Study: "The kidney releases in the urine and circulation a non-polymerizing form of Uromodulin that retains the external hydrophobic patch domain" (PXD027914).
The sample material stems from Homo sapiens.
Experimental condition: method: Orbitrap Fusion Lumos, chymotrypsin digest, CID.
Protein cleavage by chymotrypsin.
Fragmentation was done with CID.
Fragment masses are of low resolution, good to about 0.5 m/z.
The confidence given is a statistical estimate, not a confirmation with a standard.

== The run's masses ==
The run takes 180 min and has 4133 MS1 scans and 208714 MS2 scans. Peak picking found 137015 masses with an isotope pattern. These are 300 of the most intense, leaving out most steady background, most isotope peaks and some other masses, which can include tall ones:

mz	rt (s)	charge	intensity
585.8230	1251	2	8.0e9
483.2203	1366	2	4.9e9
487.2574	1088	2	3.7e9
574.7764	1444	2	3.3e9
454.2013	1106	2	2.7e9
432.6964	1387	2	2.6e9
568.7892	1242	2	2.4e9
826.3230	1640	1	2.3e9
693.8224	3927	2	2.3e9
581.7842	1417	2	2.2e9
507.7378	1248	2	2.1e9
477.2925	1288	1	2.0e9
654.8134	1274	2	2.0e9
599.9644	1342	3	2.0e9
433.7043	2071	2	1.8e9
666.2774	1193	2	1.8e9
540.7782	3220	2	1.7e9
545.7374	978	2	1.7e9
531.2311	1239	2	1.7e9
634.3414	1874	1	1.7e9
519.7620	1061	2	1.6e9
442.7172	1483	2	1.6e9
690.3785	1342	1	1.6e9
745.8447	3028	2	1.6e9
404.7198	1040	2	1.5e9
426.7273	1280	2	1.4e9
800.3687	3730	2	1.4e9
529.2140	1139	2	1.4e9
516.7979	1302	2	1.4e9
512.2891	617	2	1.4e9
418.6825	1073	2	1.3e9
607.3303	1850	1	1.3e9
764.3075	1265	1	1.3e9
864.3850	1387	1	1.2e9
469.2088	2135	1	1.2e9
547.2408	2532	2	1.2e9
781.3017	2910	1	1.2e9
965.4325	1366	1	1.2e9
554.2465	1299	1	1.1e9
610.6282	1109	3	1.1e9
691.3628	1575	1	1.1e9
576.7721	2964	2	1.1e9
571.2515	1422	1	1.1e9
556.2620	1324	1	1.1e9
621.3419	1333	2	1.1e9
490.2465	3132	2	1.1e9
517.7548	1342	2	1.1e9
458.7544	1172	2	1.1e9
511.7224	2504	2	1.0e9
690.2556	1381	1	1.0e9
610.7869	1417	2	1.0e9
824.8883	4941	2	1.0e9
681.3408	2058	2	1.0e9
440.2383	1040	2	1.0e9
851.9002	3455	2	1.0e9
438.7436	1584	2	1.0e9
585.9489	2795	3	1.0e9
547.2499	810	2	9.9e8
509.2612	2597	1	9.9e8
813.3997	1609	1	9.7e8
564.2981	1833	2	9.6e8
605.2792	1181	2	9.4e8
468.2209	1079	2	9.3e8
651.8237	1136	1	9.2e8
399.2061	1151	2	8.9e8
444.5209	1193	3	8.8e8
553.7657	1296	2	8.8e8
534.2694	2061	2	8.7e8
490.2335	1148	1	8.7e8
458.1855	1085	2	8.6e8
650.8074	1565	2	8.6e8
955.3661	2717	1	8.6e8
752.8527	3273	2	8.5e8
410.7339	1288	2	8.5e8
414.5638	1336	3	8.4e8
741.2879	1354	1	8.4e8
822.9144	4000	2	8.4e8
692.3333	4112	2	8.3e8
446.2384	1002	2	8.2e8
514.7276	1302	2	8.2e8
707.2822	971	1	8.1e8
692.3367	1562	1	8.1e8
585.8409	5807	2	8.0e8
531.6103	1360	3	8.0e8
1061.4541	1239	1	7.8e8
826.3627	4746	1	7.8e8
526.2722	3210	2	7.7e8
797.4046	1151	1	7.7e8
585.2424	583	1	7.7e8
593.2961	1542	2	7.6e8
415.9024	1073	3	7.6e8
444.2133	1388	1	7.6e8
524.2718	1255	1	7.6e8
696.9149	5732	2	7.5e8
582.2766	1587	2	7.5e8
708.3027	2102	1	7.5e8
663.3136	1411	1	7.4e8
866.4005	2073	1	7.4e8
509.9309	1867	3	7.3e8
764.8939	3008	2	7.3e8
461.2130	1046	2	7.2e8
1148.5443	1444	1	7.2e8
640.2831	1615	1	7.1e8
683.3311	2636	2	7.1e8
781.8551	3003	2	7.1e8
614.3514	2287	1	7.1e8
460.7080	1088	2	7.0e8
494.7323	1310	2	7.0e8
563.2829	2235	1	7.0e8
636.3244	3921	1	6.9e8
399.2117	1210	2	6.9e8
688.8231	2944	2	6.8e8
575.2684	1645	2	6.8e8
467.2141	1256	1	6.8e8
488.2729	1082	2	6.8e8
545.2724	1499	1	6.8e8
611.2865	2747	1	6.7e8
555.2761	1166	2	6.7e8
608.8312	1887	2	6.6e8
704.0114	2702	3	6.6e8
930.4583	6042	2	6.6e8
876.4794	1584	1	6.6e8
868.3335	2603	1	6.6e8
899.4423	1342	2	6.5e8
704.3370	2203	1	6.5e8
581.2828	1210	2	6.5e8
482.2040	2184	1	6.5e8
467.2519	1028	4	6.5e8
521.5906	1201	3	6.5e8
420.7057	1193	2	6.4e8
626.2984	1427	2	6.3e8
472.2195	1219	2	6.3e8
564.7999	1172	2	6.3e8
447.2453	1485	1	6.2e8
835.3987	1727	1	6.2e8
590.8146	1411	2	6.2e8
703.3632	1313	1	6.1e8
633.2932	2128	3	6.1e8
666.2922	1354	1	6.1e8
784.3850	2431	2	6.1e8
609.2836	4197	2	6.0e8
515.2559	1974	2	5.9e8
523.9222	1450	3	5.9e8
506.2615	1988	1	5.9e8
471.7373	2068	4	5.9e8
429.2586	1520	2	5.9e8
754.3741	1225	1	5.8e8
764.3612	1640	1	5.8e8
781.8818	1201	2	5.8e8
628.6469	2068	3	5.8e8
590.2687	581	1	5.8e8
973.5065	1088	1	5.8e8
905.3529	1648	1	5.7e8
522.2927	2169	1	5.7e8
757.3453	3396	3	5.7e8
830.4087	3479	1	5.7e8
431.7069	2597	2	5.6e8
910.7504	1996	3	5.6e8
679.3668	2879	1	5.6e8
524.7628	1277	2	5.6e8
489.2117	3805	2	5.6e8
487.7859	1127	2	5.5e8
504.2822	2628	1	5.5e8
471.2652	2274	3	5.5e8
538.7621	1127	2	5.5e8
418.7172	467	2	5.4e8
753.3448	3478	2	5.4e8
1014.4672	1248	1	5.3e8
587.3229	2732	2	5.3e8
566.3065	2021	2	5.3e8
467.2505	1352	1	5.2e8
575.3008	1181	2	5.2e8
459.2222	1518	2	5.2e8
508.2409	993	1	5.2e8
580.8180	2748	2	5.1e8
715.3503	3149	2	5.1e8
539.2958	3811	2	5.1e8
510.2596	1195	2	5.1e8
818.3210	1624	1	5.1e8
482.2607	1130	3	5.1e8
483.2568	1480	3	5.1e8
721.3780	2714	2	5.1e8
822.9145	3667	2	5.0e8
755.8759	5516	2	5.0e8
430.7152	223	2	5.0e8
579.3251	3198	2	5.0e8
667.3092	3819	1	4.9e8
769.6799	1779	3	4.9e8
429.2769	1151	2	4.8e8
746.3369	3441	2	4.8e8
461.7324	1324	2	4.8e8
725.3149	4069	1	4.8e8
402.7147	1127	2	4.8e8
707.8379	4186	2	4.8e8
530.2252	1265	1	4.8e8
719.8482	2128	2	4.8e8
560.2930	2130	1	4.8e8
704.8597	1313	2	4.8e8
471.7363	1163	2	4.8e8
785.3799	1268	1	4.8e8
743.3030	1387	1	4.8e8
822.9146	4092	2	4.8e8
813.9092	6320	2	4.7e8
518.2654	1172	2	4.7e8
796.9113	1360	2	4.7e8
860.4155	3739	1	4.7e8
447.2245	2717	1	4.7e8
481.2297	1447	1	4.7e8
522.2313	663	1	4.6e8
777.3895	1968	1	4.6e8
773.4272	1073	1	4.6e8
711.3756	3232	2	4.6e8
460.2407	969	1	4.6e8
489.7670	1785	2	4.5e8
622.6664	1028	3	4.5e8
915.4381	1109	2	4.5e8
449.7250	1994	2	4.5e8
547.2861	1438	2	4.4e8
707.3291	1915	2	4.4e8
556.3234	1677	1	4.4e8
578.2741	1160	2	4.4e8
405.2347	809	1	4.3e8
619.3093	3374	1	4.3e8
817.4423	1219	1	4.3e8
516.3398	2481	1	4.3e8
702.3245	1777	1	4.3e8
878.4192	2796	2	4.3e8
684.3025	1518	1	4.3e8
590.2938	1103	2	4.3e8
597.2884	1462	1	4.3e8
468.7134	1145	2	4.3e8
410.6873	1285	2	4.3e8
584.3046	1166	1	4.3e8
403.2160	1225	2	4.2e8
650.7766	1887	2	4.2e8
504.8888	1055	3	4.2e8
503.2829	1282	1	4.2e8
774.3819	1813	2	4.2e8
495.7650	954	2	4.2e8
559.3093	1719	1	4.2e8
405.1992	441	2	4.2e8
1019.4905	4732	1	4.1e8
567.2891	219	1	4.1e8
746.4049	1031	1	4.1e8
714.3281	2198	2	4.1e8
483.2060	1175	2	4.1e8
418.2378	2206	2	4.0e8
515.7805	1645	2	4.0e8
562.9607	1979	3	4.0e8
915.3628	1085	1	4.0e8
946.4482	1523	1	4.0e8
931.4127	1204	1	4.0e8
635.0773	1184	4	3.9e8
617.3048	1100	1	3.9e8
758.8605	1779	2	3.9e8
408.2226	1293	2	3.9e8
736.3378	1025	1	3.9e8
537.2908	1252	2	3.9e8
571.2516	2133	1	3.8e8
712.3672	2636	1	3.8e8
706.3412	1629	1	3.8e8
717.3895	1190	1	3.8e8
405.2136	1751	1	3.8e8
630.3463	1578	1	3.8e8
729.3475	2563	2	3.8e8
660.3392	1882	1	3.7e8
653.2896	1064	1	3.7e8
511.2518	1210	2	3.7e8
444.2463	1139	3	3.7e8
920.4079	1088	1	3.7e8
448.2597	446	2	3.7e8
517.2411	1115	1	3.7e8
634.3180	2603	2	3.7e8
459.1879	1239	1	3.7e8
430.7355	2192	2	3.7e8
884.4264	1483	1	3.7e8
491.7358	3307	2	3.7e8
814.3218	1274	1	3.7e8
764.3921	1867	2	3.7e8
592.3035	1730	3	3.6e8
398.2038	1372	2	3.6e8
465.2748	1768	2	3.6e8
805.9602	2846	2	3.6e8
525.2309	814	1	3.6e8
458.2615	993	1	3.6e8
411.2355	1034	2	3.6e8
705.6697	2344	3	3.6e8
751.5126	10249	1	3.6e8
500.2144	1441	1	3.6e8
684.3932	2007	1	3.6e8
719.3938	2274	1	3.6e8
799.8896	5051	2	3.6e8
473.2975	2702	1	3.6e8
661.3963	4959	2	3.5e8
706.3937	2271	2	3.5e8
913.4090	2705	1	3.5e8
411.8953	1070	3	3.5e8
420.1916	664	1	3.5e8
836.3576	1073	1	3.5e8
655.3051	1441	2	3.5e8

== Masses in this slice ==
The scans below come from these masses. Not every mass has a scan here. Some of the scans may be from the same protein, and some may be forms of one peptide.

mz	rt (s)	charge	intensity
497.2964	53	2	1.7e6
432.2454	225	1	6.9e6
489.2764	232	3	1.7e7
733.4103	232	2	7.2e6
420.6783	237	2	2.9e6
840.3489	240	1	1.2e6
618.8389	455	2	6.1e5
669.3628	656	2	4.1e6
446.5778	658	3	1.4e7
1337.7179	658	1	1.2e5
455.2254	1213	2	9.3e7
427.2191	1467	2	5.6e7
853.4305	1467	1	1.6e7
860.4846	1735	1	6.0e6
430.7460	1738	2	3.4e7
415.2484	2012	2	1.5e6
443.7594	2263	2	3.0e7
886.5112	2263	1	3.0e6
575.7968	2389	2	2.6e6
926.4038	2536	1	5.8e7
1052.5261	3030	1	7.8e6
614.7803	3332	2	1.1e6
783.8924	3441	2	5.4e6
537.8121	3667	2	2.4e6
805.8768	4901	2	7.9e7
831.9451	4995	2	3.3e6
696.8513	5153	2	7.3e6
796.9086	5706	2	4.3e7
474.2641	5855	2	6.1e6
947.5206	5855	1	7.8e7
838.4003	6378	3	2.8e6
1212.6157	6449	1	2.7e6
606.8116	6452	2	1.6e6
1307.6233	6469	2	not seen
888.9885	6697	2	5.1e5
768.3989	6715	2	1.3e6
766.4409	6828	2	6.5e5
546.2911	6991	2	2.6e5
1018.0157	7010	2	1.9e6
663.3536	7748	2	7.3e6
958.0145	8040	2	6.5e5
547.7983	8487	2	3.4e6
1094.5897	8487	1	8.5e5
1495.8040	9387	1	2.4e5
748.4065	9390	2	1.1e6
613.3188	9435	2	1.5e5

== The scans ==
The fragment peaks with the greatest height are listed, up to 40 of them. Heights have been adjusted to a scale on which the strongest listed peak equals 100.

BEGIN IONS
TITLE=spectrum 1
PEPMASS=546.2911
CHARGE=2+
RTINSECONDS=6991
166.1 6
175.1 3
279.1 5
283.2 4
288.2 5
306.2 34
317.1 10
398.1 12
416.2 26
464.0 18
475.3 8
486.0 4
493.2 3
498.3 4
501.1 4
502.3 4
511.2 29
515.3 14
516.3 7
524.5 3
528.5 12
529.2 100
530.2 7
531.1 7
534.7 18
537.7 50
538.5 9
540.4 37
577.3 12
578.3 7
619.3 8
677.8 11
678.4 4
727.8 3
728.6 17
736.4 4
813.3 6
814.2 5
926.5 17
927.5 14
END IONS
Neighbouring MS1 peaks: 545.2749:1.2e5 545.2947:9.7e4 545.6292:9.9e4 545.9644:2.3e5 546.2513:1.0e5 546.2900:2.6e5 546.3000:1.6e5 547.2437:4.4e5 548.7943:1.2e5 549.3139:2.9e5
Peptide: DIQGTGQLLF 90%
Protein: Polymeric immunoglobulin receptor (PIGR, P01833)
Fragment ions: y1 = 166.1 | y2 = 279.1 | b5-NH3 = 498.3 | b5 = 515.3 | p-H2O++ = 537.7 | y5 = 577.3 | y6 = 678.4 | b8 = 813.3 | b9 = 926.5

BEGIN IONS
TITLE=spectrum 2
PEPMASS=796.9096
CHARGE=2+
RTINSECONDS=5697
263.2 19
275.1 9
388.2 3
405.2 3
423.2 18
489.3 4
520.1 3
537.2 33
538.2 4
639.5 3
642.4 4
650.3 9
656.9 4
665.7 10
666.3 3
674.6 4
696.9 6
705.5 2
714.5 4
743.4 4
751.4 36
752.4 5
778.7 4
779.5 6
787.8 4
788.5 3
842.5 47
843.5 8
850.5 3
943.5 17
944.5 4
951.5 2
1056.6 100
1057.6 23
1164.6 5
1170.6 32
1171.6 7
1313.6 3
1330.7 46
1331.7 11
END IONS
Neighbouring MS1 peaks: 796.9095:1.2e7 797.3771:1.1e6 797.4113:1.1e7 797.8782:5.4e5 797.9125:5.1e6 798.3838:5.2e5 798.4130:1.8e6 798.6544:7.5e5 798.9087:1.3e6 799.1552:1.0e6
Peptide: TVDLGRTVTINC(cam)PF 99%
Protein: Polymeric immunoglobulin receptor (PIGR, P01833)
Fragment ions: y2 = 263.2 | y3-H2O = 405.2 | y3 = 423.2 | y4-NH3 = 520.1 | y4 = 537.2 | y4 13C = 538.2 | y11++ = 639.5 | b6 = 642.4 | y5 = 650.3 | b12++ = 665.7 | y12++ = 696.9 | b13++ = 714.5 | b7 = 743.4 | y6 = 751.4 | y6 13C = 752.4 | b8 = 842.5 | b8 13C = 843.5 | y7 = 850.5 | b9 = 943.5 | b9 13C = 944.5 | y8 = 951.5 | b10 = 1056.6 | b10 13C = 1057.6 | y10 = 1164.6 | b11 = 1170.6 | b11 13C = 1171.6 | b12-NH3 = 1313.6 | b12 = 1330.7 | b12 13C = 1331.7

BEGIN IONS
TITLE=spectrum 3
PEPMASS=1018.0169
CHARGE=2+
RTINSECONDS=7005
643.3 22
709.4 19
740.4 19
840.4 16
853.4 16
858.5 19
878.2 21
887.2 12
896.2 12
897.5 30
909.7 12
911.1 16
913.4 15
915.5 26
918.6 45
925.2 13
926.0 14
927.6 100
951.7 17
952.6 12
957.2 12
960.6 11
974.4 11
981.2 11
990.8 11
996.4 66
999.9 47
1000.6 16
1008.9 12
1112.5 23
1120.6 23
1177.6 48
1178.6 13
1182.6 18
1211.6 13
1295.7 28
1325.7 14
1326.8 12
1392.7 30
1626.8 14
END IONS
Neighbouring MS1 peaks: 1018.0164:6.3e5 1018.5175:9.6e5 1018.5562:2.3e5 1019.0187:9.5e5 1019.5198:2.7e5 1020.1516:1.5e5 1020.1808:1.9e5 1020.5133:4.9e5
Peptide: DVSLEVSQGPGLLN(deam)DTKVY 90%
Protein: Polymeric immunoglobulin receptor (PIGR, P01833)
Fragment ions: b6 = 643.3 | y6 = 740.4 | b8-H2O = 840.4 | y7 = 853.4 | b8 = 858.5 | b17++ = 878.2 | b9-H2O = 897.5 | y17++ = 911.1 | b9 = 915.5 | b18-H2O++ = 918.6 | b18++ = 927.6 | y18++ = 960.6 | p-H2O++ = 1008.9 | y10 = 1120.6 | y11 = 1177.6 | y11 13C = 1178.6 | b12 = 1182.6 | b13 = 1295.7 | y13 = 1392.7 | b16 = 1626.8

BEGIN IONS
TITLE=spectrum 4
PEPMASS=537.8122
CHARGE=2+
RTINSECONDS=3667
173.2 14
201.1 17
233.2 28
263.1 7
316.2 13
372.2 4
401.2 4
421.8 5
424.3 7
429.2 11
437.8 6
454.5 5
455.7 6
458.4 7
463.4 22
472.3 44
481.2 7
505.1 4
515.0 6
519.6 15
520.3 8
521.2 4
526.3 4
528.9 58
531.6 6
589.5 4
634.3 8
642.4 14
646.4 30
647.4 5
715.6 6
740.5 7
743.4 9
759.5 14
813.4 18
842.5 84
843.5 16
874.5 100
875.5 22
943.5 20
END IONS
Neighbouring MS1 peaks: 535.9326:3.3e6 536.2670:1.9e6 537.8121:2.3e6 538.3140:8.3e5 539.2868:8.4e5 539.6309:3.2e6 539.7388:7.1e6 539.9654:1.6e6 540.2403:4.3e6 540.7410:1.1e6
Compared with scan 2, this peptide measures about 518.19 Da lighter. Shared peaks include scan 2's b6, b7, b8 and b9. Shifted by that mass, divided by the ion's charge: that scan's y6 to 233.2 (y2 here), y10 to 646.4 (y6 here), y12++ to 437.8 (y8++ here).
Peptide: TVDLGRTVTI 99%
Protein: Polymeric immunoglobulin receptor (PIGR, P01833)
Fragment ions: a2 = 173.2 | b2 = 201.1 | y2 = 233.2 | b3 = 316.2 | a4 = 401.2 | b4 = 429.2 | y8++ = 437.8 | b9-H2O++ = 463.4 | b9++ = 472.3 | p-H2O++ = 528.9 | y5 = 589.5 | b6 = 642.4 | y6 = 646.4 | y6 13C = 647.4 | b7 = 743.4 | y7 = 759.5 | b8 = 842.5 | b8 13C = 843.5 | y8 = 874.5 | y8 13C = 875.5 | b9 = 943.5

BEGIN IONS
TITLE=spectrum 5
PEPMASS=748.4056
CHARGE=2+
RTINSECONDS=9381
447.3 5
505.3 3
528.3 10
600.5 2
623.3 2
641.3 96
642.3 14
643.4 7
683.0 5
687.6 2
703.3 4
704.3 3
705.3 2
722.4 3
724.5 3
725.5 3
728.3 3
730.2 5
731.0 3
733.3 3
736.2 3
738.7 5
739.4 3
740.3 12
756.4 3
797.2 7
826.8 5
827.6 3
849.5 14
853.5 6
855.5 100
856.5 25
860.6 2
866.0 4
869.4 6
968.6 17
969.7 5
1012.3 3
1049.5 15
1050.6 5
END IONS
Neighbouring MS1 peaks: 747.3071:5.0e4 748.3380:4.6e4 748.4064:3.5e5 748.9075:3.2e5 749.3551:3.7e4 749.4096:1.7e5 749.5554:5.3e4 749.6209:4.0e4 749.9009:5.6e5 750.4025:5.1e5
Peptide: IGLYPVLVIDSSGY 90%
Protein: Polymeric immunoglobulin receptor (PIGR, P01833)
Fragment ions: b4 = 447.3 | y5 = 528.3 | y6-H2O = 623.3 | y6 = 641.3 | y6 13C = 642.3 | b6 = 643.4 | y7-H2O = 722.4 | y7 = 740.3 | b7 = 756.4 | y8 = 853.5 | b8 = 855.5 | b8 13C = 856.5 | b9 = 968.6 | b9 13C = 969.7 | y10 = 1049.5 | y10 13C = 1050.6

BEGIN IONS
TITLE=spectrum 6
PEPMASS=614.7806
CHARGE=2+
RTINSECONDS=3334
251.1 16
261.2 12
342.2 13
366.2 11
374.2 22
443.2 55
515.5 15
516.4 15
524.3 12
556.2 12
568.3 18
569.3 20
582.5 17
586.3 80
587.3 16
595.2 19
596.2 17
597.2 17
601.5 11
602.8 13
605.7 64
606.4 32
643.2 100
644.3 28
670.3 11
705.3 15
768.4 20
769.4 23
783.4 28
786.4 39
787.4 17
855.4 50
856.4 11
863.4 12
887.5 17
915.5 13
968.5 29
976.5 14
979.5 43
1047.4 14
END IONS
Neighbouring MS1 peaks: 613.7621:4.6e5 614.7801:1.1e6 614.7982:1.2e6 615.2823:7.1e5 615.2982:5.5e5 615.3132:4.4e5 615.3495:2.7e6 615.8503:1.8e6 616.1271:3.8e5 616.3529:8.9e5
Peptide: VEGNSVSITC(cam)Y 99%
Protein: Polymeric immunoglobulin receptor (PIGR, P01833)
Fragment ions: y2 = 342.2 | y3 = 443.2 | y4 = 556.2 | b6-H2O = 568.3 | b6-NH3 = 569.3 | b6 = 586.3 | b6 13C = 587.3 | p-H2O++ = 605.7 | y5 = 643.2 | y5 13C = 644.3 | b8-H2O = 768.4 | b8-NH3 = 769.4 | b8 = 786.4 | b8 13C = 787.4 | b9 = 887.5 | b10 = 1047.4

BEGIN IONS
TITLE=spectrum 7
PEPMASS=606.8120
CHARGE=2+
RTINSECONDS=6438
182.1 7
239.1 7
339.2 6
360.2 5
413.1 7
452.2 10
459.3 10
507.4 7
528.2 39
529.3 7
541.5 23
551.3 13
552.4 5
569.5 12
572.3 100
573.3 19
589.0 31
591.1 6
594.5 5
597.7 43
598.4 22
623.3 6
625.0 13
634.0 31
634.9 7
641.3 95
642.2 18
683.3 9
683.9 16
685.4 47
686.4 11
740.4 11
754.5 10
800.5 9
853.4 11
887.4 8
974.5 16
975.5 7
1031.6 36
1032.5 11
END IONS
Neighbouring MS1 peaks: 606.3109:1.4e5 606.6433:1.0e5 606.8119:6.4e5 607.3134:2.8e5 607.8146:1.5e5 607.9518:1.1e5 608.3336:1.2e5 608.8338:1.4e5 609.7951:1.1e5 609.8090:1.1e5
Against scan 5, the neutral mass is about 283.19 Da lighter. Recurring here: that scan's y5, y6, y7 and y8. Moved by the same mass: scan 5's b6 to 360.2 (b3 here), b8 to 572.3 (b5 here), b9 to 685.4 (b6 here).
Peptide: YPVLVIDSSGY 99%
Protein: Polymeric immunoglobulin receptor (PIGR, P01833)
Fragment ions: y1 = 182.1 | y2 = 239.1 | b3 = 360.2 | y4 = 413.1 | y5 = 528.2 | y5 13C = 529.3 | b5 = 572.3 | b5 13C = 573.3 | p-H2O++ = 597.7 | y6-H2O = 623.3 | y6 = 641.3 | y6 13C = 642.2 | b6 = 685.4 | b6 13C = 686.4 | y7 = 740.4 | b7 = 800.5 | y8 = 853.4 | b8 = 887.4 | b9 = 974.5 | b9 13C = 975.5 | b10 = 1031.6 | b10 13C = 1032.5

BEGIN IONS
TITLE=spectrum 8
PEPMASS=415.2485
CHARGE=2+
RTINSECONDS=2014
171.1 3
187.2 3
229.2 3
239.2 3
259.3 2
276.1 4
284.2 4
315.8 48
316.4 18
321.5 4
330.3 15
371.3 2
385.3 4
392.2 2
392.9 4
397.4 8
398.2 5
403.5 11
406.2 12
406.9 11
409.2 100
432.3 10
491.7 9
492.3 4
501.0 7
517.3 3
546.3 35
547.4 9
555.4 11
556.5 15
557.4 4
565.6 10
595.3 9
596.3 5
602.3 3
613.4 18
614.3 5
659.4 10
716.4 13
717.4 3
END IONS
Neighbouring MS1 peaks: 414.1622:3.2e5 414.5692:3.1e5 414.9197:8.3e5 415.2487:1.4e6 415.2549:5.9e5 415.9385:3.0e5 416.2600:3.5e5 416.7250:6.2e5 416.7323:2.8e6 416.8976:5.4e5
Peptide: LGINSRGL 99%
Protein: Polymeric immunoglobulin receptor (PIGR, P01833)
Fragment ions: b3 = 284.2 | y6++ = 330.3 | b4 = 398.2 | p-H2O++ = 406.2 | y4 = 432.3 | y5 = 546.3 | y5 13C = 547.4 | a6 = 613.4 | y6 = 659.4 | y7 = 716.4 | y7 13C = 717.4

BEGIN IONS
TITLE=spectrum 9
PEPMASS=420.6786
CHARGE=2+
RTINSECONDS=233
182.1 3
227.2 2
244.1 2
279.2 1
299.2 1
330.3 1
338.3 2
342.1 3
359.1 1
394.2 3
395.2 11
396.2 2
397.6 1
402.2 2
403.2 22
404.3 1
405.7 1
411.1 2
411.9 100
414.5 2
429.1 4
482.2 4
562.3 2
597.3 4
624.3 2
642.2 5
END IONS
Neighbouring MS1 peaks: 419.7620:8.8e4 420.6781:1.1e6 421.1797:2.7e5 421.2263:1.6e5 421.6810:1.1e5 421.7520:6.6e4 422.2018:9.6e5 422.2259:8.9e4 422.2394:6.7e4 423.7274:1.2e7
Peptide: QDDSGRY 99%
Protein: Polymeric immunoglobulin receptor (PIGR, P01833)
Fragment ions: y1 = 182.1 | y2 = 338.3 | b3-NH3 = 342.1 | y3 = 395.2 | y3 13C = 396.2 | p-H2O++ = 411.9 | b4-NH3 = 429.1 | y4 = 482.2 | y5 = 597.3 | b6-NH3 = 642.2

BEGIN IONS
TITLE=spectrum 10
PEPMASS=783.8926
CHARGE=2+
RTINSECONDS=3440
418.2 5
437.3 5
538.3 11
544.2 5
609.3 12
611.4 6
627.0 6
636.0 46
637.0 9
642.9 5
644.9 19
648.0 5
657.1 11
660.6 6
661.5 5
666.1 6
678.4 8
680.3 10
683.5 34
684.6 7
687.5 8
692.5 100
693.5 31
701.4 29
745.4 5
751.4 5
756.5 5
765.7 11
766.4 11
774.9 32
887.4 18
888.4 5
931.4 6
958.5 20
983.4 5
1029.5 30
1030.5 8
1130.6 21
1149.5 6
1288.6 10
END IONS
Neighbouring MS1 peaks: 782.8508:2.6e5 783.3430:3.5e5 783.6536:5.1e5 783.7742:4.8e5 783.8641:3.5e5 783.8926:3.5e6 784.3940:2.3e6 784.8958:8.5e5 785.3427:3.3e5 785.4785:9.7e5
Peptide: VDESGTRAAAATGTIF 99%
Protein: Plasma serine protease inhibitor (SERPINA5, P05154)
Fragment ions: y4 = 437.3 | y5 = 538.3 | y6 = 609.3 | b14-H2O++ = 636.0 | b14++ = 644.9 | y7 = 680.3 | b15-H2O++ = 692.5 | b15++ = 701.4 | b7 = 745.4 | y8 = 751.4 | p-H2O++ = 774.9 | b9 = 887.4 | b9 13C = 888.4 | b10 = 958.5 | b11 = 1029.5 | b11 13C = 1030.5 | b12 = 1130.6 | b14 = 1288.6

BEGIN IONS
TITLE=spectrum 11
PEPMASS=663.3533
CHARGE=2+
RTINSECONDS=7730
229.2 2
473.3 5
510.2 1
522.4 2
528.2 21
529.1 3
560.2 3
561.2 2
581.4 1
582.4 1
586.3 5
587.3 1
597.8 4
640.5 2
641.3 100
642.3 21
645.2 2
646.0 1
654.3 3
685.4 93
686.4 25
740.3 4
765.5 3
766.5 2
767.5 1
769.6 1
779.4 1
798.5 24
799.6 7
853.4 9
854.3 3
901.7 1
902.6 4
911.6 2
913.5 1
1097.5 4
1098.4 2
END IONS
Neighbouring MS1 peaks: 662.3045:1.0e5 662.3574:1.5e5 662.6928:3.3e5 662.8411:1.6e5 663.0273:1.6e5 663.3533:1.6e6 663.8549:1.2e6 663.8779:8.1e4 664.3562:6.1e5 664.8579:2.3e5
Against scan 7, the neutral mass is about 113.08 Da heavier. The peaks in common include scan 7's y5, y6, y7 and y8. Shifted by that mass: that scan's b3 to 473.3 (b4 here), b5 to 685.4 (b6 here), b6 to 798.5 (b7 here).
Peptide: LYPVLVIDSSGY 90%
Protein: Polymeric immunoglobulin receptor (PIGR, P01833)
Fragment ions: b4 = 473.3 | y5 = 528.2 | y5 13C = 529.1 | b5 = 586.3 | b5 13C = 587.3 | y6 = 641.3 | y6 13C = 642.3 | p-H2O++ = 654.3 | b6 = 685.4 | b6 13C = 686.4 | y7 = 740.3 | b7 = 798.5 | b7 13C = 799.6 | y8 = 853.4 | y8 13C = 854.3

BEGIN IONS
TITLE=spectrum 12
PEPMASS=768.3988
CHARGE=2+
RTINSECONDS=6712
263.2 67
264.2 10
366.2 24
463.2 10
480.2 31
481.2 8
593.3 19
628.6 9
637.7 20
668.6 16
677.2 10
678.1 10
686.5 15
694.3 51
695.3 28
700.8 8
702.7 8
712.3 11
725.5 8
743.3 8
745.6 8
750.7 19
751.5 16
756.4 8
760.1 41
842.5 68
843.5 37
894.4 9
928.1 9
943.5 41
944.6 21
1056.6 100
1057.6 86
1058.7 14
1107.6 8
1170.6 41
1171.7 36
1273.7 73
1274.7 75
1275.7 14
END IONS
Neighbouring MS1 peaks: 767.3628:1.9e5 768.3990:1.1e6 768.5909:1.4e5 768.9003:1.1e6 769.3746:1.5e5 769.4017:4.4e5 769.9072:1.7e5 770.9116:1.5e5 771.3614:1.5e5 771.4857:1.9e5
Relative to scan 2, the neutral mass is about 57.02 Da lighter. Recurring here: that scan's b7, b8, b9, b10, b11 and y2. Shifted by that mass: that scan's b12 to 1273.7, y3 to 366.2, y4 to 480.2, y5 to 593.3, y6 to 694.3.
Peptide: TVDLGRTVTINCPF 99%
Protein: Polymeric immunoglobulin receptor (PIGR, P01833)
Fragment ions: y2 = 263.2 | y3 = 366.2 | y4-NH3 = 463.2 | y4 = 480.2 | y4 13C = 481.2 | y5 = 593.3 | y12++ = 668.6 | y6 = 694.3 | y6 13C = 695.3 | b7-H2O = 725.5 | b7 = 743.3 | b8 = 842.5 | b8 13C = 843.5 | y8 = 894.4 | b9 = 943.5 | b9 13C = 944.6 | b10 = 1056.6 | y10 = 1107.6 | b11 = 1170.6 | b11 13C = 1171.7 | b12 = 1273.7

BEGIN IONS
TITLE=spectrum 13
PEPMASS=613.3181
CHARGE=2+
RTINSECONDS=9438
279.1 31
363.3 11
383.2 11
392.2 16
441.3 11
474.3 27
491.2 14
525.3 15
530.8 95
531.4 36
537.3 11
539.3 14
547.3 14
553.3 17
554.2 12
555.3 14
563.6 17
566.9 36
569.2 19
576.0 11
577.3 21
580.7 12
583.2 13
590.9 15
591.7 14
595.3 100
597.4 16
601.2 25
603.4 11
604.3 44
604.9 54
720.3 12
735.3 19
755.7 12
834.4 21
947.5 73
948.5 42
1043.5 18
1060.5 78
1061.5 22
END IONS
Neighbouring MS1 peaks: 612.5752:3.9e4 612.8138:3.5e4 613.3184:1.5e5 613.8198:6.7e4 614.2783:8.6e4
Peptide: MFIVDNNILF 99%
Protein: Plasma serine protease inhibitor (SERPINA5, P05154)
Fragment ions: y2 or b2 = 279.1 | y3 or b3 = 392.2 | b4 = 491.2 | p-H2O++ = 604.3 | b6 = 720.3 | y6 = 735.3 | b7 or y7 = 834.4 | y8 or b8 = 947.5 | b9-NH3 = 1043.5 | b9 = 1060.5 | b9 13C = 1061.5

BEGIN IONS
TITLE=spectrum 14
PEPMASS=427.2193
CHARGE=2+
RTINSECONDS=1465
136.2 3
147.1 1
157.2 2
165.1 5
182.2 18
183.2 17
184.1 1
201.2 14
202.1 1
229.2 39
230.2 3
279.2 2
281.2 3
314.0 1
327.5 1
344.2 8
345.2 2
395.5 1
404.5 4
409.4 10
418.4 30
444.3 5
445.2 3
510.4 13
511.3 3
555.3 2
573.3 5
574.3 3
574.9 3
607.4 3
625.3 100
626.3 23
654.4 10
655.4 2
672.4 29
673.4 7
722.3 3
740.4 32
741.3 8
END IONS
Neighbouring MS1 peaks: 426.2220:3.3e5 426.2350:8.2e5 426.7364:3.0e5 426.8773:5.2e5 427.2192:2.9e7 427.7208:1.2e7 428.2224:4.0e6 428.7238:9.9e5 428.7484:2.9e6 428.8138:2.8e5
Peptide: LN(deam)DTKVY 99%
Protein: Polymeric immunoglobulin receptor (PIGR, P01833)
Fragment ions: immonium Y = 136.2 | y1-NH3 = 165.1 | y1 = 182.2 | a2 = 201.2 | b2 = 229.2 | y2 = 281.2 | b3 = 344.2 | y3 = 409.4 | p-H2O++ = 418.4 | b4 = 445.2 | y4 = 510.4 | y4 13C = 511.3 | b5-H2O = 555.3 | b5 = 573.3 | y5-H2O = 607.4 | y5 = 625.3 | y5 13C = 626.3 | b6-H2O = 654.4 | b6 = 672.4 | b6 13C = 673.4 | y6-H2O = 722.3 | y6 = 740.4 | y6 13C = 741.3

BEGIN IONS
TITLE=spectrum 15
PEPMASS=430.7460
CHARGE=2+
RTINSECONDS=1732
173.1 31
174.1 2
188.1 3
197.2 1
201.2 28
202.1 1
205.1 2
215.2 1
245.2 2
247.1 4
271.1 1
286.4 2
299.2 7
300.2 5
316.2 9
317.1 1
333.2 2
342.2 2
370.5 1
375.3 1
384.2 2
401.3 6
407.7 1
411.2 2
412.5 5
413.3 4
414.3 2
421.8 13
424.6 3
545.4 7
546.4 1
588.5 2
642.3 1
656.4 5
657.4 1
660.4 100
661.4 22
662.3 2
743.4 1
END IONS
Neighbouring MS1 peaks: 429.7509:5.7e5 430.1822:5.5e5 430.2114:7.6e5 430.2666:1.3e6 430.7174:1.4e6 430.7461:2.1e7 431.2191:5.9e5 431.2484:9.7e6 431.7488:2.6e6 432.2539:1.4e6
Compared with scan 4, the neutral mass is about 214.13 Da lighter. Shared peaks include that scan's b2 and b3. Shifted by that mass: that scan's y7 to 545.4 (y5 here), y8 to 660.4 (y6 here).
Peptide: TVDLGRTV 99%
Protein: Polymeric immunoglobulin receptor (PIGR, P01833)
Fragment ions: a2 = 173.1 | b2 = 201.2 | b3 = 316.2 | a4 = 401.3 | b4-H2O = 411.2 | p-H2O++ = 421.8 | y5 = 545.4 | y5 13C = 546.4 | y6 = 660.4 | y6 13C = 661.4

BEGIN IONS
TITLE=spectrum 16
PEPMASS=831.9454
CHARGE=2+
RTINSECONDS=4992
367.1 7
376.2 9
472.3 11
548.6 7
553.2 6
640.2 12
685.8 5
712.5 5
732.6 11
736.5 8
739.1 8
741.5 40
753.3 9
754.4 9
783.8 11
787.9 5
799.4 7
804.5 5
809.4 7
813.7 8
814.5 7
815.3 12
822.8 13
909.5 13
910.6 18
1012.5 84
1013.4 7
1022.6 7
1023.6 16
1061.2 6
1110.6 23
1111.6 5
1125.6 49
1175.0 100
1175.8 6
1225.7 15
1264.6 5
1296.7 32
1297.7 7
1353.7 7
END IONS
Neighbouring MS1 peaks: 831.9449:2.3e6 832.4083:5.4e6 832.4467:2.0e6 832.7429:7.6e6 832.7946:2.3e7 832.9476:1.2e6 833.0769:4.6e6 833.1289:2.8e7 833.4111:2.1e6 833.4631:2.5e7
Peptide: SVVINQLRLSDAGQY 99%
Protein: Polymeric immunoglobulin receptor (PIGR, P01833)
Fragment ions: y3 = 367.1 | y5 = 553.2 | y6 = 640.2 | b14-H2O++ = 732.6 | b7-H2O = 736.5 | y13++ = 739.1 | b14++ = 741.5 | y7 = 753.3 | p-H2O++ = 822.8 | y8 = 909.5 | b8 = 910.6 | y9 = 1022.6 | b9 = 1023.6 | b10 = 1110.6 | b10 13C = 1111.6 | b11 = 1225.7 | y11 = 1264.6 | b12 = 1296.7 | b12 13C = 1297.7 | b13 = 1353.7

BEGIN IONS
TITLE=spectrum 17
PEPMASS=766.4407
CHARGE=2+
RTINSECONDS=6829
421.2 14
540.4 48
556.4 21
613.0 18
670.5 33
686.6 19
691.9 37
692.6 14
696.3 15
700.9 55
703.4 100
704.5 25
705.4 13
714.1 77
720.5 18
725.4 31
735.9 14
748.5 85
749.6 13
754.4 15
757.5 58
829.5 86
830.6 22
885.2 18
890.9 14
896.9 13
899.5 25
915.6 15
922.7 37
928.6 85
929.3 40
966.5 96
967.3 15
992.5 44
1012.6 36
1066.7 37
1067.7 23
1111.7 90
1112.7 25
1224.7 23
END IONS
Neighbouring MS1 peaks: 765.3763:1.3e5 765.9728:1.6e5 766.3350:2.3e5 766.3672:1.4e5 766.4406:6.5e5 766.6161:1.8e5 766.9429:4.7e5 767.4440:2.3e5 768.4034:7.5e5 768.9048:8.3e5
Peptide: KQIGLYPVLVIDSS 99%
Protein: Polymeric immunoglobulin receptor (PIGR, P01833)
Fragment ions: y4 = 421.2 | b5 = 540.4 | b10++ = 556.4 | b11++ = 613.0 | b12++ = 670.5 | b6 = 703.4 | b6 13C = 704.5 | b13++ = 714.1 | p-H2O++ = 757.5 | y8 = 829.5 | y8 13C = 830.6 | b8 = 899.5 | y9 = 992.5 | b9 = 1012.6 | b10 = 1111.7 | b10 13C = 1112.7 | b11 = 1224.7

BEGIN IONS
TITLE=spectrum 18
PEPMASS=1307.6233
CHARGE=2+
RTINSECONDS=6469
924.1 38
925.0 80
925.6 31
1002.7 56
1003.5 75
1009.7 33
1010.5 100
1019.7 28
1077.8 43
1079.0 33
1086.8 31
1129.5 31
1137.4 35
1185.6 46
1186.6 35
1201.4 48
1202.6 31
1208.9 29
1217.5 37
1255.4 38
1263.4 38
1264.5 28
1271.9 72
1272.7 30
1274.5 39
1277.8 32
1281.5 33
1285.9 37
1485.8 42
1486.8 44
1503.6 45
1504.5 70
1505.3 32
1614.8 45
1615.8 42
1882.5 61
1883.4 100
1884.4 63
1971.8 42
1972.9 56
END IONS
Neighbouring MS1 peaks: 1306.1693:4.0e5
Peptide: TKSPIFGPEEVNSVEGNSVSITC(cam)Y 90%
Protein: Polymeric immunoglobulin receptor (PIGR, P01833)
Fragment ions: y10 = 1129.5 | b11 = 1185.6 | b11 13C = 1186.6 | b14 = 1485.8 | b14 13C = 1486.8 | b15 = 1614.8 | b15 13C = 1615.8 | b19 = 1971.8 | b19 13C = 1972.9

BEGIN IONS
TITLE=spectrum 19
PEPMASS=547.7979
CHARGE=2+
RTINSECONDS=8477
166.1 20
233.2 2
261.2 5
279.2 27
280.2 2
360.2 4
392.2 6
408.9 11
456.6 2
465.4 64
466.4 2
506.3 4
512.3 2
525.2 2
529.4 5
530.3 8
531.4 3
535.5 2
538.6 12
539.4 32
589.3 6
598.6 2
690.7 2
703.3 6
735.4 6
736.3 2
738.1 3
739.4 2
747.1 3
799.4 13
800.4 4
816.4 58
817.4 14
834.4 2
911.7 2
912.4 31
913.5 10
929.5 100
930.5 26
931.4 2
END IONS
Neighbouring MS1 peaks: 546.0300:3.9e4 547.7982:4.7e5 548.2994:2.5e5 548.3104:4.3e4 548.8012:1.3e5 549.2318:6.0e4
Compared with scan 13, this peptide measures about 131.04 Da lighter. Recurring here: scan 13's y6. Moved by the same mass: scan 13's b4 to 360.2 (b3 here), b6 to 589.3 (b5 here), b9 to 929.5 (b8 here).
Peptide: FIVDNNILF 99%
Protein: Plasma serine protease inhibitor (SERPINA5, P05154)
Fragment ions: y1 = 166.1 | a2 = 233.2 | y2 = 279.2 | b3 = 360.2 | y3 = 392.2 | y4 = 506.3 | p-H2O++ = 538.6 | b5 = 589.3 | b6 = 703.3 | y6 = 735.4 | y6 13C = 736.3 | b7-NH3 = 799.4 | b7-NH3 13C = 800.4 | b7 = 816.4 | y7 = 834.4 | b8-NH3 = 912.4 | b8-NH3 13C = 913.5 | b8 = 929.5

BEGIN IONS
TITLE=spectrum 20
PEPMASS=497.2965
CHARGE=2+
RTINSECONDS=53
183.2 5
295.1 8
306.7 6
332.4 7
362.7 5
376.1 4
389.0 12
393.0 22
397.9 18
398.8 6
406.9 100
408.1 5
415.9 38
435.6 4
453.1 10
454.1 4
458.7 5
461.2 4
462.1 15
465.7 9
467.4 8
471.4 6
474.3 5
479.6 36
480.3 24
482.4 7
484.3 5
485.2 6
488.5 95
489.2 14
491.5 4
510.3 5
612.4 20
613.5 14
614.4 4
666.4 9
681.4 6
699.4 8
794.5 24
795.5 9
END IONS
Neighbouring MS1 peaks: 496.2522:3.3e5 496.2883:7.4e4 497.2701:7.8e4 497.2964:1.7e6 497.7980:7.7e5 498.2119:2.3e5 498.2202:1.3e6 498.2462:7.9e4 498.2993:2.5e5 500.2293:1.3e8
Peptide: AQKRKSLY 99%
Protein: Polymeric immunoglobulin receptor (PIGR, P01833)
Fragment ions: b2-NH3 = 183.2 | y2 = 295.1 | y6-H2O++ = 389.0 | y6++ or b7-H2O++ = 397.9 | b7++ = 406.9 | y7++ = 462.1 | b4 = 484.3 | p-H2O++ = 488.5 | y4 = 510.3 | b5 = 612.4 | y5 = 666.4 | b6-H2O = 681.4 | b6 = 699.4 | y6 = 794.5

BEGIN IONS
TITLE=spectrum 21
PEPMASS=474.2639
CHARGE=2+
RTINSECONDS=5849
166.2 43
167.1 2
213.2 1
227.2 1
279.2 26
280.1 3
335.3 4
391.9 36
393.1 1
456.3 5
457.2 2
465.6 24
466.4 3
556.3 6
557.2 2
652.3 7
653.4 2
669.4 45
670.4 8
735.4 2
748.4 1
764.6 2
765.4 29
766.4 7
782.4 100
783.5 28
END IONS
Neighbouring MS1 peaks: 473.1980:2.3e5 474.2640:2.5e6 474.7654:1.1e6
Relative to scan 19, this peptide measures about 147.07 Da lighter. Recurring here: that scan's y1, y2 and y6. Moved by the same mass: that scan's b6 to 556.3 (b5 here), b7 to 669.4 (b6 here), b8 to 782.4 (b7 here).
Peptide: IVDNNILF 90%
Protein: Plasma serine protease inhibitor (SERPINA5, P05154)
Fragment ions: y1 = 166.2 | y2 = 279.2 | p-H2O++ = 465.6 | b5 = 556.3 | b5 13C = 557.2 | b6-NH3 = 652.3 | b6-NH3 13C = 653.4 | b6 = 669.4 | b6 13C = 670.4 | y6 = 735.4 | b7-NH3 = 765.4 | b7-NH3 13C = 766.4 | b7 = 782.4 | b7 13C = 783.5

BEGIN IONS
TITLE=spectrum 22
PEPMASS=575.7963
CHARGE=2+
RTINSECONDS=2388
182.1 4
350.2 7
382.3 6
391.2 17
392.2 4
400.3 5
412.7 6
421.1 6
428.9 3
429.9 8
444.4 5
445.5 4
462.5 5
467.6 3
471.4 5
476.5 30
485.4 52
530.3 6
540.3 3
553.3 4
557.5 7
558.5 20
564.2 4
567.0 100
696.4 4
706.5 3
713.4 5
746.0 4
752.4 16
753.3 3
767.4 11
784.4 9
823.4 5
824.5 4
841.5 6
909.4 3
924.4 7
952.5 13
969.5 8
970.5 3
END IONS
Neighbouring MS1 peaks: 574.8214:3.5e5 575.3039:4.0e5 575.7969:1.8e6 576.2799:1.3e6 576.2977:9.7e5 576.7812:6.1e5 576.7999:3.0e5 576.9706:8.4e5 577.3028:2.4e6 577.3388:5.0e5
Relative to scan 16, the neutral mass is about 512.30 Da lighter. Shared peaks include scan 16's y5 and y8. Shifted by that mass, divided by the ion's charge: that scan's b11 to 713.4 (b6 here), b12 to 784.4 (b7 here), b13 to 841.5 (b8 here), b14++ to 485.4 (b9++ here).
Peptide: QLRLSDAGQY 99%
Protein: Polymeric immunoglobulin receptor (PIGR, P01833)
Fragment ions: y1 = 182.1 | y3-NH3 = 350.2 | b9-H2O++ = 476.5 | b9++ = 485.4 | y5 = 553.3 | p-H2O++ = 567.0 | b6-NH3 = 696.4 | b6 = 713.4 | b7-NH3 = 767.4 | b7 = 784.4 | b8-H2O = 823.4 | b8 = 841.5 | y8 = 909.4 | b9-NH3 = 952.5 | b9 = 969.5 | b9 13C = 970.5

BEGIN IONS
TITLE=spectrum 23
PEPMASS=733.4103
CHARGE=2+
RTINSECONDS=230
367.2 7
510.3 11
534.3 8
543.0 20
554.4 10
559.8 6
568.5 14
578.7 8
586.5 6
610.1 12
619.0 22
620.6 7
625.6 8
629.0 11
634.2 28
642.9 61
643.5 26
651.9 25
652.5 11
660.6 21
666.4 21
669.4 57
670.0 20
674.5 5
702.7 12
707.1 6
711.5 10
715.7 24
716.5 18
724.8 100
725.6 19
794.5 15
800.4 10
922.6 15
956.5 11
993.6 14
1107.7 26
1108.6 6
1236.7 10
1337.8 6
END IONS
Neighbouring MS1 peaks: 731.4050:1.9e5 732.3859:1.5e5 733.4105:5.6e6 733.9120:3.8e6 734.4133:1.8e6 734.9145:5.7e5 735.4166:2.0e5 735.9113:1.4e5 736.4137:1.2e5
Relative to scan 20, the neutral mass is about 472.23 Da heavier. Recurring here: that scan's y4, y5 and y6. Shifted by that mass, divided by the ion's charge: that scan's b4 to 956.5 (b8 here), b7++ to 642.9 (b11++ here).
Peptide: KTENAQKRKSLY 99%
Protein: Polymeric immunoglobulin receptor (PIGR, P01833)
Fragment ions: y4 = 510.3 | b9++ = 543.0 | y9++ = 554.4 | b10++ = 586.5 | y10-H2O++ = 610.1 | y10++ = 619.0 | b11++ = 642.9 | y11-H2O++ = 660.6 | y5 = 666.4 | y11++ = 669.4 | p-H2O++ = 724.8 | y6 = 794.5 | b7 = 800.4 | y7 = 922.6 | b8 = 956.5 | y8 = 993.6 | y9 = 1107.7 | y9 13C = 1108.6 | y10 = 1236.7 | y11 = 1337.8

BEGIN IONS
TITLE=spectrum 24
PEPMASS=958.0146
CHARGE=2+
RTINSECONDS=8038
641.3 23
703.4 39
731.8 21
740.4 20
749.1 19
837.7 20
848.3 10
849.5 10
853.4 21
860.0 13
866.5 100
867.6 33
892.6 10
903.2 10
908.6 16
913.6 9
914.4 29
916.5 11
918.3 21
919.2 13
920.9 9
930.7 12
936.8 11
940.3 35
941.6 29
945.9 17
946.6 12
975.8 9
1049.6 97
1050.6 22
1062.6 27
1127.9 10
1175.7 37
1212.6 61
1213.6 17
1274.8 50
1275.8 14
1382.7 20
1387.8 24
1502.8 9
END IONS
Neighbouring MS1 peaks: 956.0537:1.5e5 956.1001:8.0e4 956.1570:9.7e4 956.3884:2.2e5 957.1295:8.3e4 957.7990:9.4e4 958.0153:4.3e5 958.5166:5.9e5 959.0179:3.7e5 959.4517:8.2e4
Compared with scan 5, this peptide measures about 419.22 Da heavier. Shared peaks include that scan's y6, y7, y8 and y10. Moved by the same mass: that scan's b4 to 866.5 (b7 here), b6 to 1062.6 (b9 here), b7 to 1175.7 (b10 here), b8 to 1274.8 (b11 here), b9 to 1387.8 (b12 here).
Peptide: YKQIGLYPVLVIDSSGY 99%
Protein: Polymeric immunoglobulin receptor (PIGR, P01833)
Fragment ions: y6 = 641.3 | b6 = 703.4 | y7 = 740.4 | y8 = 853.4 | b7 = 866.5 | b7 13C = 867.6 | y10 = 1049.6 | y10 13C = 1050.6 | b9 = 1062.6 | b10 = 1175.7 | y11 = 1212.6 | y11 13C = 1213.6 | b11 = 1274.8 | b11 13C = 1275.8 | y13 = 1382.7 | b12 = 1387.8 | b13 = 1502.8

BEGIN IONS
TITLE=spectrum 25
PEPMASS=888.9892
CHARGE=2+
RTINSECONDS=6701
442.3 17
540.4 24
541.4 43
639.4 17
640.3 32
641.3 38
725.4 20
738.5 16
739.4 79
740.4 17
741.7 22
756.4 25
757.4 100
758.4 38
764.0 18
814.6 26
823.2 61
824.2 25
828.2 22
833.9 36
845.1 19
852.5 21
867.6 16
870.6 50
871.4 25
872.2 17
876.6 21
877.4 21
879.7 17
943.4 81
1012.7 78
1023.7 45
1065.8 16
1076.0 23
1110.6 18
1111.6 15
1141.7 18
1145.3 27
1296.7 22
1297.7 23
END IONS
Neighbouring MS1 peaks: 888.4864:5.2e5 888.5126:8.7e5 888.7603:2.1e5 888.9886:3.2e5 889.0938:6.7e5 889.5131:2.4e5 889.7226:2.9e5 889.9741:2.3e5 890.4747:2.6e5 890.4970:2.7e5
Peptide: SVVINQLRLSDAGQYL via the M+1 peak 80%; alternatively other 20%
Protein: Polymeric immunoglobulin receptor (PIGR, P01833), if the peptide is right
Fragment ions: b6 = 641.3 | b14++ = 741.7 | b15++ = 823.2 | y15++ = 845.1 | p-H2O++ = 879.7 | b9 = 1023.7 | b10 = 1110.6 | b10 13C = 1111.6 | b12 = 1296.7

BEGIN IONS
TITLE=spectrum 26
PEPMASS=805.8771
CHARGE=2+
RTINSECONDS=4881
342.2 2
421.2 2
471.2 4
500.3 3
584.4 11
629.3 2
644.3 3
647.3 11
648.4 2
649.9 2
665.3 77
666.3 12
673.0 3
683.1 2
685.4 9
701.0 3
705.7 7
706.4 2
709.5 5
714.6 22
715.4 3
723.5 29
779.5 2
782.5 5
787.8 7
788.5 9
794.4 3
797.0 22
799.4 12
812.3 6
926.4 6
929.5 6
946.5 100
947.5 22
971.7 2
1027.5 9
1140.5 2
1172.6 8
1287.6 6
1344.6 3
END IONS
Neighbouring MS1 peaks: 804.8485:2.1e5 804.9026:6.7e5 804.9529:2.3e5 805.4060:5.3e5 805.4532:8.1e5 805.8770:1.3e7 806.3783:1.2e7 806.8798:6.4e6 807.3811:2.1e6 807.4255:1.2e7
Peptide: AGRAN(deam)LTNFPEN(deam)GTF 95%
Protein: Polymeric immunoglobulin receptor (PIGR, P01833)
Fragment ions: y4-H2O = 421.2 | b5 = 471.2 | b6 = 584.4 | b12++ = 644.3 | y6-H2O = 647.3 | y6-H2O 13C = 648.4 | y6 = 665.3 | y6 13C = 666.3 | b7 = 685.4 | b14-H2O++ = 714.6 | b14++ = 723.5 | b8-NH3 = 782.5 | y7-H2O = 794.4 | p-H2O++ = 797.0 | b8 = 799.4 | y7 = 812.3 | y8 = 926.4 | b9-NH3 = 929.5 | b9 = 946.5 | b9 13C = 947.5 | y9 = 1027.5 | y10 = 1140.5 | b11 = 1172.6 | b12 = 1287.6 | b13 = 1344.6

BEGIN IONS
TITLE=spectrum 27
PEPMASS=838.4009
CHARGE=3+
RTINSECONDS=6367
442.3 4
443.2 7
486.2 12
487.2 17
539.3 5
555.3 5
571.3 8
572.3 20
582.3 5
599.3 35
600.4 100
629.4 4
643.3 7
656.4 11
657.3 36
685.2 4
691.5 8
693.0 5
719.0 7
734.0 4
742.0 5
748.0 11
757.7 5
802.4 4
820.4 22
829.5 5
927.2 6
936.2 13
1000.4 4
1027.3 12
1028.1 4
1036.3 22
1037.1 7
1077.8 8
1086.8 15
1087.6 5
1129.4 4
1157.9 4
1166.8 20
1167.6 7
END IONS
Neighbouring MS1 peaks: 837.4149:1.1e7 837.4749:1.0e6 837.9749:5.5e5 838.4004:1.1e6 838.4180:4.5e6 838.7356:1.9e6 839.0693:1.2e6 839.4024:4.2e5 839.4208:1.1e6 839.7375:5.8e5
Peptide: KSPIFGPEEVNSVEGNSVSITC(cam)Y 90%
Protein: Polymeric immunoglobulin receptor (PIGR, P01833)
Fragment ions: y3 = 443.2 | b5-H2O = 555.3 | b11++ = 599.3 | b13++ = 693.0 | b14++ = 757.7 | b18++ = 936.2 | y9 = 1000.4 | b20-H2O++ = 1027.3 | b20++ = 1036.3 | b21-H2O++ = 1077.8 | b21++ = 1086.8 | y10 = 1129.4 | b22++ = 1166.8

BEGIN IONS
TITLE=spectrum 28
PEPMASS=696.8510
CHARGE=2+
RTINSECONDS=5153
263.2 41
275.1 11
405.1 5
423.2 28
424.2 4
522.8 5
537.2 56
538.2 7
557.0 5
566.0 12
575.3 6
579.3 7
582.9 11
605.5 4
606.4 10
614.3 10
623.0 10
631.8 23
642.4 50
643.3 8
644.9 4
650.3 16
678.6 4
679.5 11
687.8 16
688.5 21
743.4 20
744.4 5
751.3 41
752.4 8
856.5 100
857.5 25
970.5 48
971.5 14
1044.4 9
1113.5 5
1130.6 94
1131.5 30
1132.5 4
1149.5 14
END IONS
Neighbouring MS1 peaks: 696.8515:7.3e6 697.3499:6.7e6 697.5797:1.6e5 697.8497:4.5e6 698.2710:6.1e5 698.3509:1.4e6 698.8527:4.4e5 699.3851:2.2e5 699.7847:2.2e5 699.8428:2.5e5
Relative to scan 12, the neutral mass is about 143.10 Da lighter. Shared peaks include scan 12's y2. Shifted by that mass: scan 12's b12 to 1130.6 (b10 here), y8 to 751.3 (y6 here).
Peptide: DLGRTVTINC(cam)PF 99%
Protein: Polymeric immunoglobulin receptor (PIGR, P01833)
Fragment ions: y2 = 263.2 | y3-H2O = 405.1 | y3 = 423.2 | y4 = 537.2 | y4 13C = 538.2 | b10++ = 566.0 | y10++ = 582.9 | b6 = 642.4 | b6 13C = 643.3 | y5 = 650.3 | p-H2O++ = 687.8 | b7 = 743.4 | b7 13C = 744.4 | y6 = 751.3 | y6 13C = 752.4 | b8 = 856.5 | b8 13C = 857.5 | b9 = 970.5 | b9 13C = 971.5 | b10-NH3 = 1113.5 | b10 = 1130.6 | b10 13C = 1131.5

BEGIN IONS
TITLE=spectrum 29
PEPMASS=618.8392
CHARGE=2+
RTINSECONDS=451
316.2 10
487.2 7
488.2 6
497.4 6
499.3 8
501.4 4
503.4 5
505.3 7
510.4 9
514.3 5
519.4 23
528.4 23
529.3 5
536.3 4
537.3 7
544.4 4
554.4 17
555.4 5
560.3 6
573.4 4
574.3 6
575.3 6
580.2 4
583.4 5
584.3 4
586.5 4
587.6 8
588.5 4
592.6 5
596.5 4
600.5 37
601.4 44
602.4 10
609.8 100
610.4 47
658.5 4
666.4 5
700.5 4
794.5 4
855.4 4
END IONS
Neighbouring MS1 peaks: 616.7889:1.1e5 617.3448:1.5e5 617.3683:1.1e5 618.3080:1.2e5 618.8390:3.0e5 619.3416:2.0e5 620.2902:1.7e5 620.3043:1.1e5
Compared with scan 23, this peptide measures about 229.14 Da lighter. Recurring here: that scan's y4, y5 and y6. Shifted by that mass, divided by the ion's charge: scan 23's b11++ to 528.4 (b9++ here).
Peptide: ENAQKRKSLY 99%
Protein: Polymeric immunoglobulin receptor (PIGR, P01833)
Fragment ions: y4 = 510.4 | b9-H2O++ = 519.4 | b9++ = 528.4 | y9++ or b5-NH3 = 554.4 | p-H2O++ = 609.8 | y5 = 666.4 | y6 = 794.5 | b7 = 855.4

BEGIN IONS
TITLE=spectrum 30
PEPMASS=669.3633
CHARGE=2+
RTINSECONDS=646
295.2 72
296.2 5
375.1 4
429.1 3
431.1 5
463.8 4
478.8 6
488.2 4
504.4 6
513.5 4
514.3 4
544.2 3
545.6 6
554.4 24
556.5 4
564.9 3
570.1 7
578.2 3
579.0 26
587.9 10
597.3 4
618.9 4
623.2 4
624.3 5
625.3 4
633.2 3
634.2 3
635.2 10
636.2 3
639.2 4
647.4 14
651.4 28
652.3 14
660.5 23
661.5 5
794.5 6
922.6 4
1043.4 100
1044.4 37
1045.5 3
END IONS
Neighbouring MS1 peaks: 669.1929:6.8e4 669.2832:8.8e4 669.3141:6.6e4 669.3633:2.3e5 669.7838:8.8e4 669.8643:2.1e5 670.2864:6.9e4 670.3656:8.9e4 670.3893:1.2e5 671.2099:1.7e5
Against scan 23, this peptide measures about 128.09 Da lighter. Shared peaks include that scan's y6, y7, y9++ and y10++. Moved by the same mass, divided by the ion's charge: that scan's b11++ to 579.0 (b10++ here).
Peptide: TENAQKRKSLY 99%
Protein: Polymeric immunoglobulin receptor (PIGR, P01833)
Fragment ions: y2 = 295.2 | b5 = 544.2 | y9++ = 554.4 | b10++ = 579.0 | y10++ = 618.9 | p-H2O++ = 660.5 | y6 = 794.5 | y7 = 922.6 | b9 = 1043.4 | b9 13C = 1044.4

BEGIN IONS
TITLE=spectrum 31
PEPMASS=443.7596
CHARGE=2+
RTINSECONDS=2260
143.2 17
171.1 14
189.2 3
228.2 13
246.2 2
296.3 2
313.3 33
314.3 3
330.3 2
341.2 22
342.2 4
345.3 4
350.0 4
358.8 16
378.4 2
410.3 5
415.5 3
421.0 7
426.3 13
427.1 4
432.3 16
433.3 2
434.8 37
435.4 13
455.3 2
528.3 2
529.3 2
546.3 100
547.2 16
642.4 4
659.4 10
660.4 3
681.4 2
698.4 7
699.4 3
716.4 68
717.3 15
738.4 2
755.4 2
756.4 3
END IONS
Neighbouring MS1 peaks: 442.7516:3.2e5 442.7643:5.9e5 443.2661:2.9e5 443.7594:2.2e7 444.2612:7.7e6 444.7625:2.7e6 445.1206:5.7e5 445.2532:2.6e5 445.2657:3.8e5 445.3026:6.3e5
Relative to scan 8, this peptide measures about 57.02 Da heavier. Recurring here: scan 8's y4, y5, y6, y6++ and y7. Shifted by that mass: scan 8's b3 to 341.2 (b4 here), b4 to 455.3 (b5 here).
Peptide: GLGINSRGL 99%
Protein: Polymeric immunoglobulin receptor (PIGR, P01833)
Fragment ions: a2 = 143.2 | b2 = 171.1 | y2 = 189.2 | b3 = 228.2 | y6++ = 330.3 | b4 = 341.2 | y3 = 345.3 | y7++ = 358.8 | y4 = 432.3 | y4 13C = 433.3 | p-H2O++ = 434.8 | b5 = 455.3 | y5-H2O = 528.3 | y5-NH3 = 529.3 | y5 = 546.3 | y5 13C = 547.2 | y6-NH3 = 642.4 | y6 = 659.4 | y6 13C = 660.4 | b7-NH3 = 681.4 | y7 = 716.4 | y7 13C = 717.3 | b8-NH3 = 738.4 | b8 = 755.4

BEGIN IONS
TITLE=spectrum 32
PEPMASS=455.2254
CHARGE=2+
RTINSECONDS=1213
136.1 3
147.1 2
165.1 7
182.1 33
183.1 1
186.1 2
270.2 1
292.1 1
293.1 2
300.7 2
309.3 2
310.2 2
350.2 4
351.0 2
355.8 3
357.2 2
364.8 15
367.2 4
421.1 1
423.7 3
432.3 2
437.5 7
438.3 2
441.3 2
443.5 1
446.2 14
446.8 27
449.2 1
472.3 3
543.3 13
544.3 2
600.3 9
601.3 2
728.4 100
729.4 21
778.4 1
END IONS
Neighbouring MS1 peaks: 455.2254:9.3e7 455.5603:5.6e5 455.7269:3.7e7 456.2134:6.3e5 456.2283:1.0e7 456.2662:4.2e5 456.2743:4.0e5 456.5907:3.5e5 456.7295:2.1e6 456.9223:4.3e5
Relative to scan 22, the neutral mass is about 241.14 Da lighter. The peaks in common include that scan's y1. Shifted by that mass, divided by the ion's charge: that scan's b6 to 472.3 (b4 here), b7 to 543.3 (b5 here), b8 to 600.3 (b6 here), b9 to 728.4 (b7 here), b9++ to 364.8 (b7++ here).
Peptide: RLSDAGQY 99%
Protein: Polymeric immunoglobulin receptor (PIGR, P01833)
Fragment ions: immonium Y = 136.1 | y1-NH3 = 165.1 | y1 = 182.1 | b2 = 270.2 | y2-NH3 = 293.1 | b6++ = 300.7 | y2 = 310.2 | y3-NH3 = 350.2 | b7++ = 364.8 | y3 = 367.2 | p-H2O++ = 446.2 | b4 = 472.3 | b5 = 543.3 | b5 13C = 544.3 | b6 = 600.3 | b6 13C = 601.3 | b7 = 728.4 | b7 13C = 729.4

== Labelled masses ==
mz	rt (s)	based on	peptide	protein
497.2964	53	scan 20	AQKRKSLY	PIGR
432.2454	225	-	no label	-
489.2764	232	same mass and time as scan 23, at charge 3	KTENAQKRKSLY	PIGR
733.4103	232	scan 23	KTENAQKRKSLY	PIGR
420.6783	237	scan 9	QDDSGRY	PIGR
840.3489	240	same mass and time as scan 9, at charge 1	QDDSGRY	PIGR
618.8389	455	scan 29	ENAQKRKSLY	PIGR
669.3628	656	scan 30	TENAQKRKSLY	PIGR
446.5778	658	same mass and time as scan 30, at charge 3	TENAQKRKSLY	PIGR
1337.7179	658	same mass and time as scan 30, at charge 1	TENAQKRKSLY	PIGR
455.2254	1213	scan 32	RLSDAGQY	PIGR
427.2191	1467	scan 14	LN(deam)DTKVY	PIGR
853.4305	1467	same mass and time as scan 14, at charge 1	LN(deam)DTKVY	PIGR
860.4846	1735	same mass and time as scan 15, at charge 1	TVDLGRTV	PIGR
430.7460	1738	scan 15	TVDLGRTV	PIGR
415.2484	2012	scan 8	LGINSRGL	PIGR
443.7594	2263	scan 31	GLGINSRGL	PIGR
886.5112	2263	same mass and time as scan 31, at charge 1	GLGINSRGL	PIGR
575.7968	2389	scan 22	QLRLSDAGQY	PIGR
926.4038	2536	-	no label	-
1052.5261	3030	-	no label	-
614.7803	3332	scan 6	VEGNSVSITC(cam)Y	PIGR
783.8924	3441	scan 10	VDESGTRAAAATGTIF	SERPINA5
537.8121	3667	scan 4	TVDLGRTVTI	PIGR
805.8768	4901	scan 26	AGRAN(deam)LTNFPEN(deam)GTF	PIGR
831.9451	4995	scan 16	SVVINQLRLSDAGQY	PIGR
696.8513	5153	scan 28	DLGRTVTINC(cam)PF	PIGR
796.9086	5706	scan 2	TVDLGRTVTINC(cam)PF	PIGR
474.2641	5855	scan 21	IVDNNILF	SERPINA5
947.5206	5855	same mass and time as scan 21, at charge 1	IVDNNILF	SERPINA5
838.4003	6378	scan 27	KSPIFGPEEVNSVEGNSVSITC(cam)Y	PIGR
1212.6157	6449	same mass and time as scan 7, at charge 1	YPVLVIDSSGY	PIGR
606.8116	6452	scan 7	YPVLVIDSSGY	PIGR
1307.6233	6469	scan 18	TKSPIFGPEEVNSVEGNSVSITC(cam)Y	PIGR
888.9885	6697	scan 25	SVVINQLRLSDAGQYL via the M+1 peak (uncertain)	PIGR, if the peptide is right
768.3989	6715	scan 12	TVDLGRTVTINCPF	PIGR
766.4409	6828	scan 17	KQIGLYPVLVIDSS	PIGR
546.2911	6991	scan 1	DIQGTGQLLF	PIGR
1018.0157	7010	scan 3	DVSLEVSQGPGLLN(deam)DTKVY	PIGR
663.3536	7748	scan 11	LYPVLVIDSSGY	PIGR
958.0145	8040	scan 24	YKQIGLYPVLVIDSSGY	PIGR
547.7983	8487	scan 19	FIVDNNILF	SERPINA5
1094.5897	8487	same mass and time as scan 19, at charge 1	FIVDNNILF	SERPINA5
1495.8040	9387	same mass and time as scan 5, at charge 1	IGLYPVLVIDSSGY	PIGR
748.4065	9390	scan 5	IGLYPVLVIDSSGY	PIGR
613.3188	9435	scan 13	MFIVDNNILF	SERPINA5

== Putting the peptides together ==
- Scans 1, 2, 3, 4, 5, 6, 7, 8, 9, 11, 12, 14, 15, 16, 17, 18, 20, 22, 23, 24, 26, 27, 28, 29, 30, 31 and 32: 26 peptides of Polymeric immunoglobulin receptor (PIGR, P01833). These scans cover residues 18-41, 79-93, 102-108, 111-119, 122-182 and 194-218 of its 764 residues. Scan 25 may belong here too.
- Scans 10, 13, 19 and 21: 4 peptides of Plasma serine protease inhibitor (SERPINA5, P05154). These scans cover residues 355-370 and 390-399 of its 406 residues.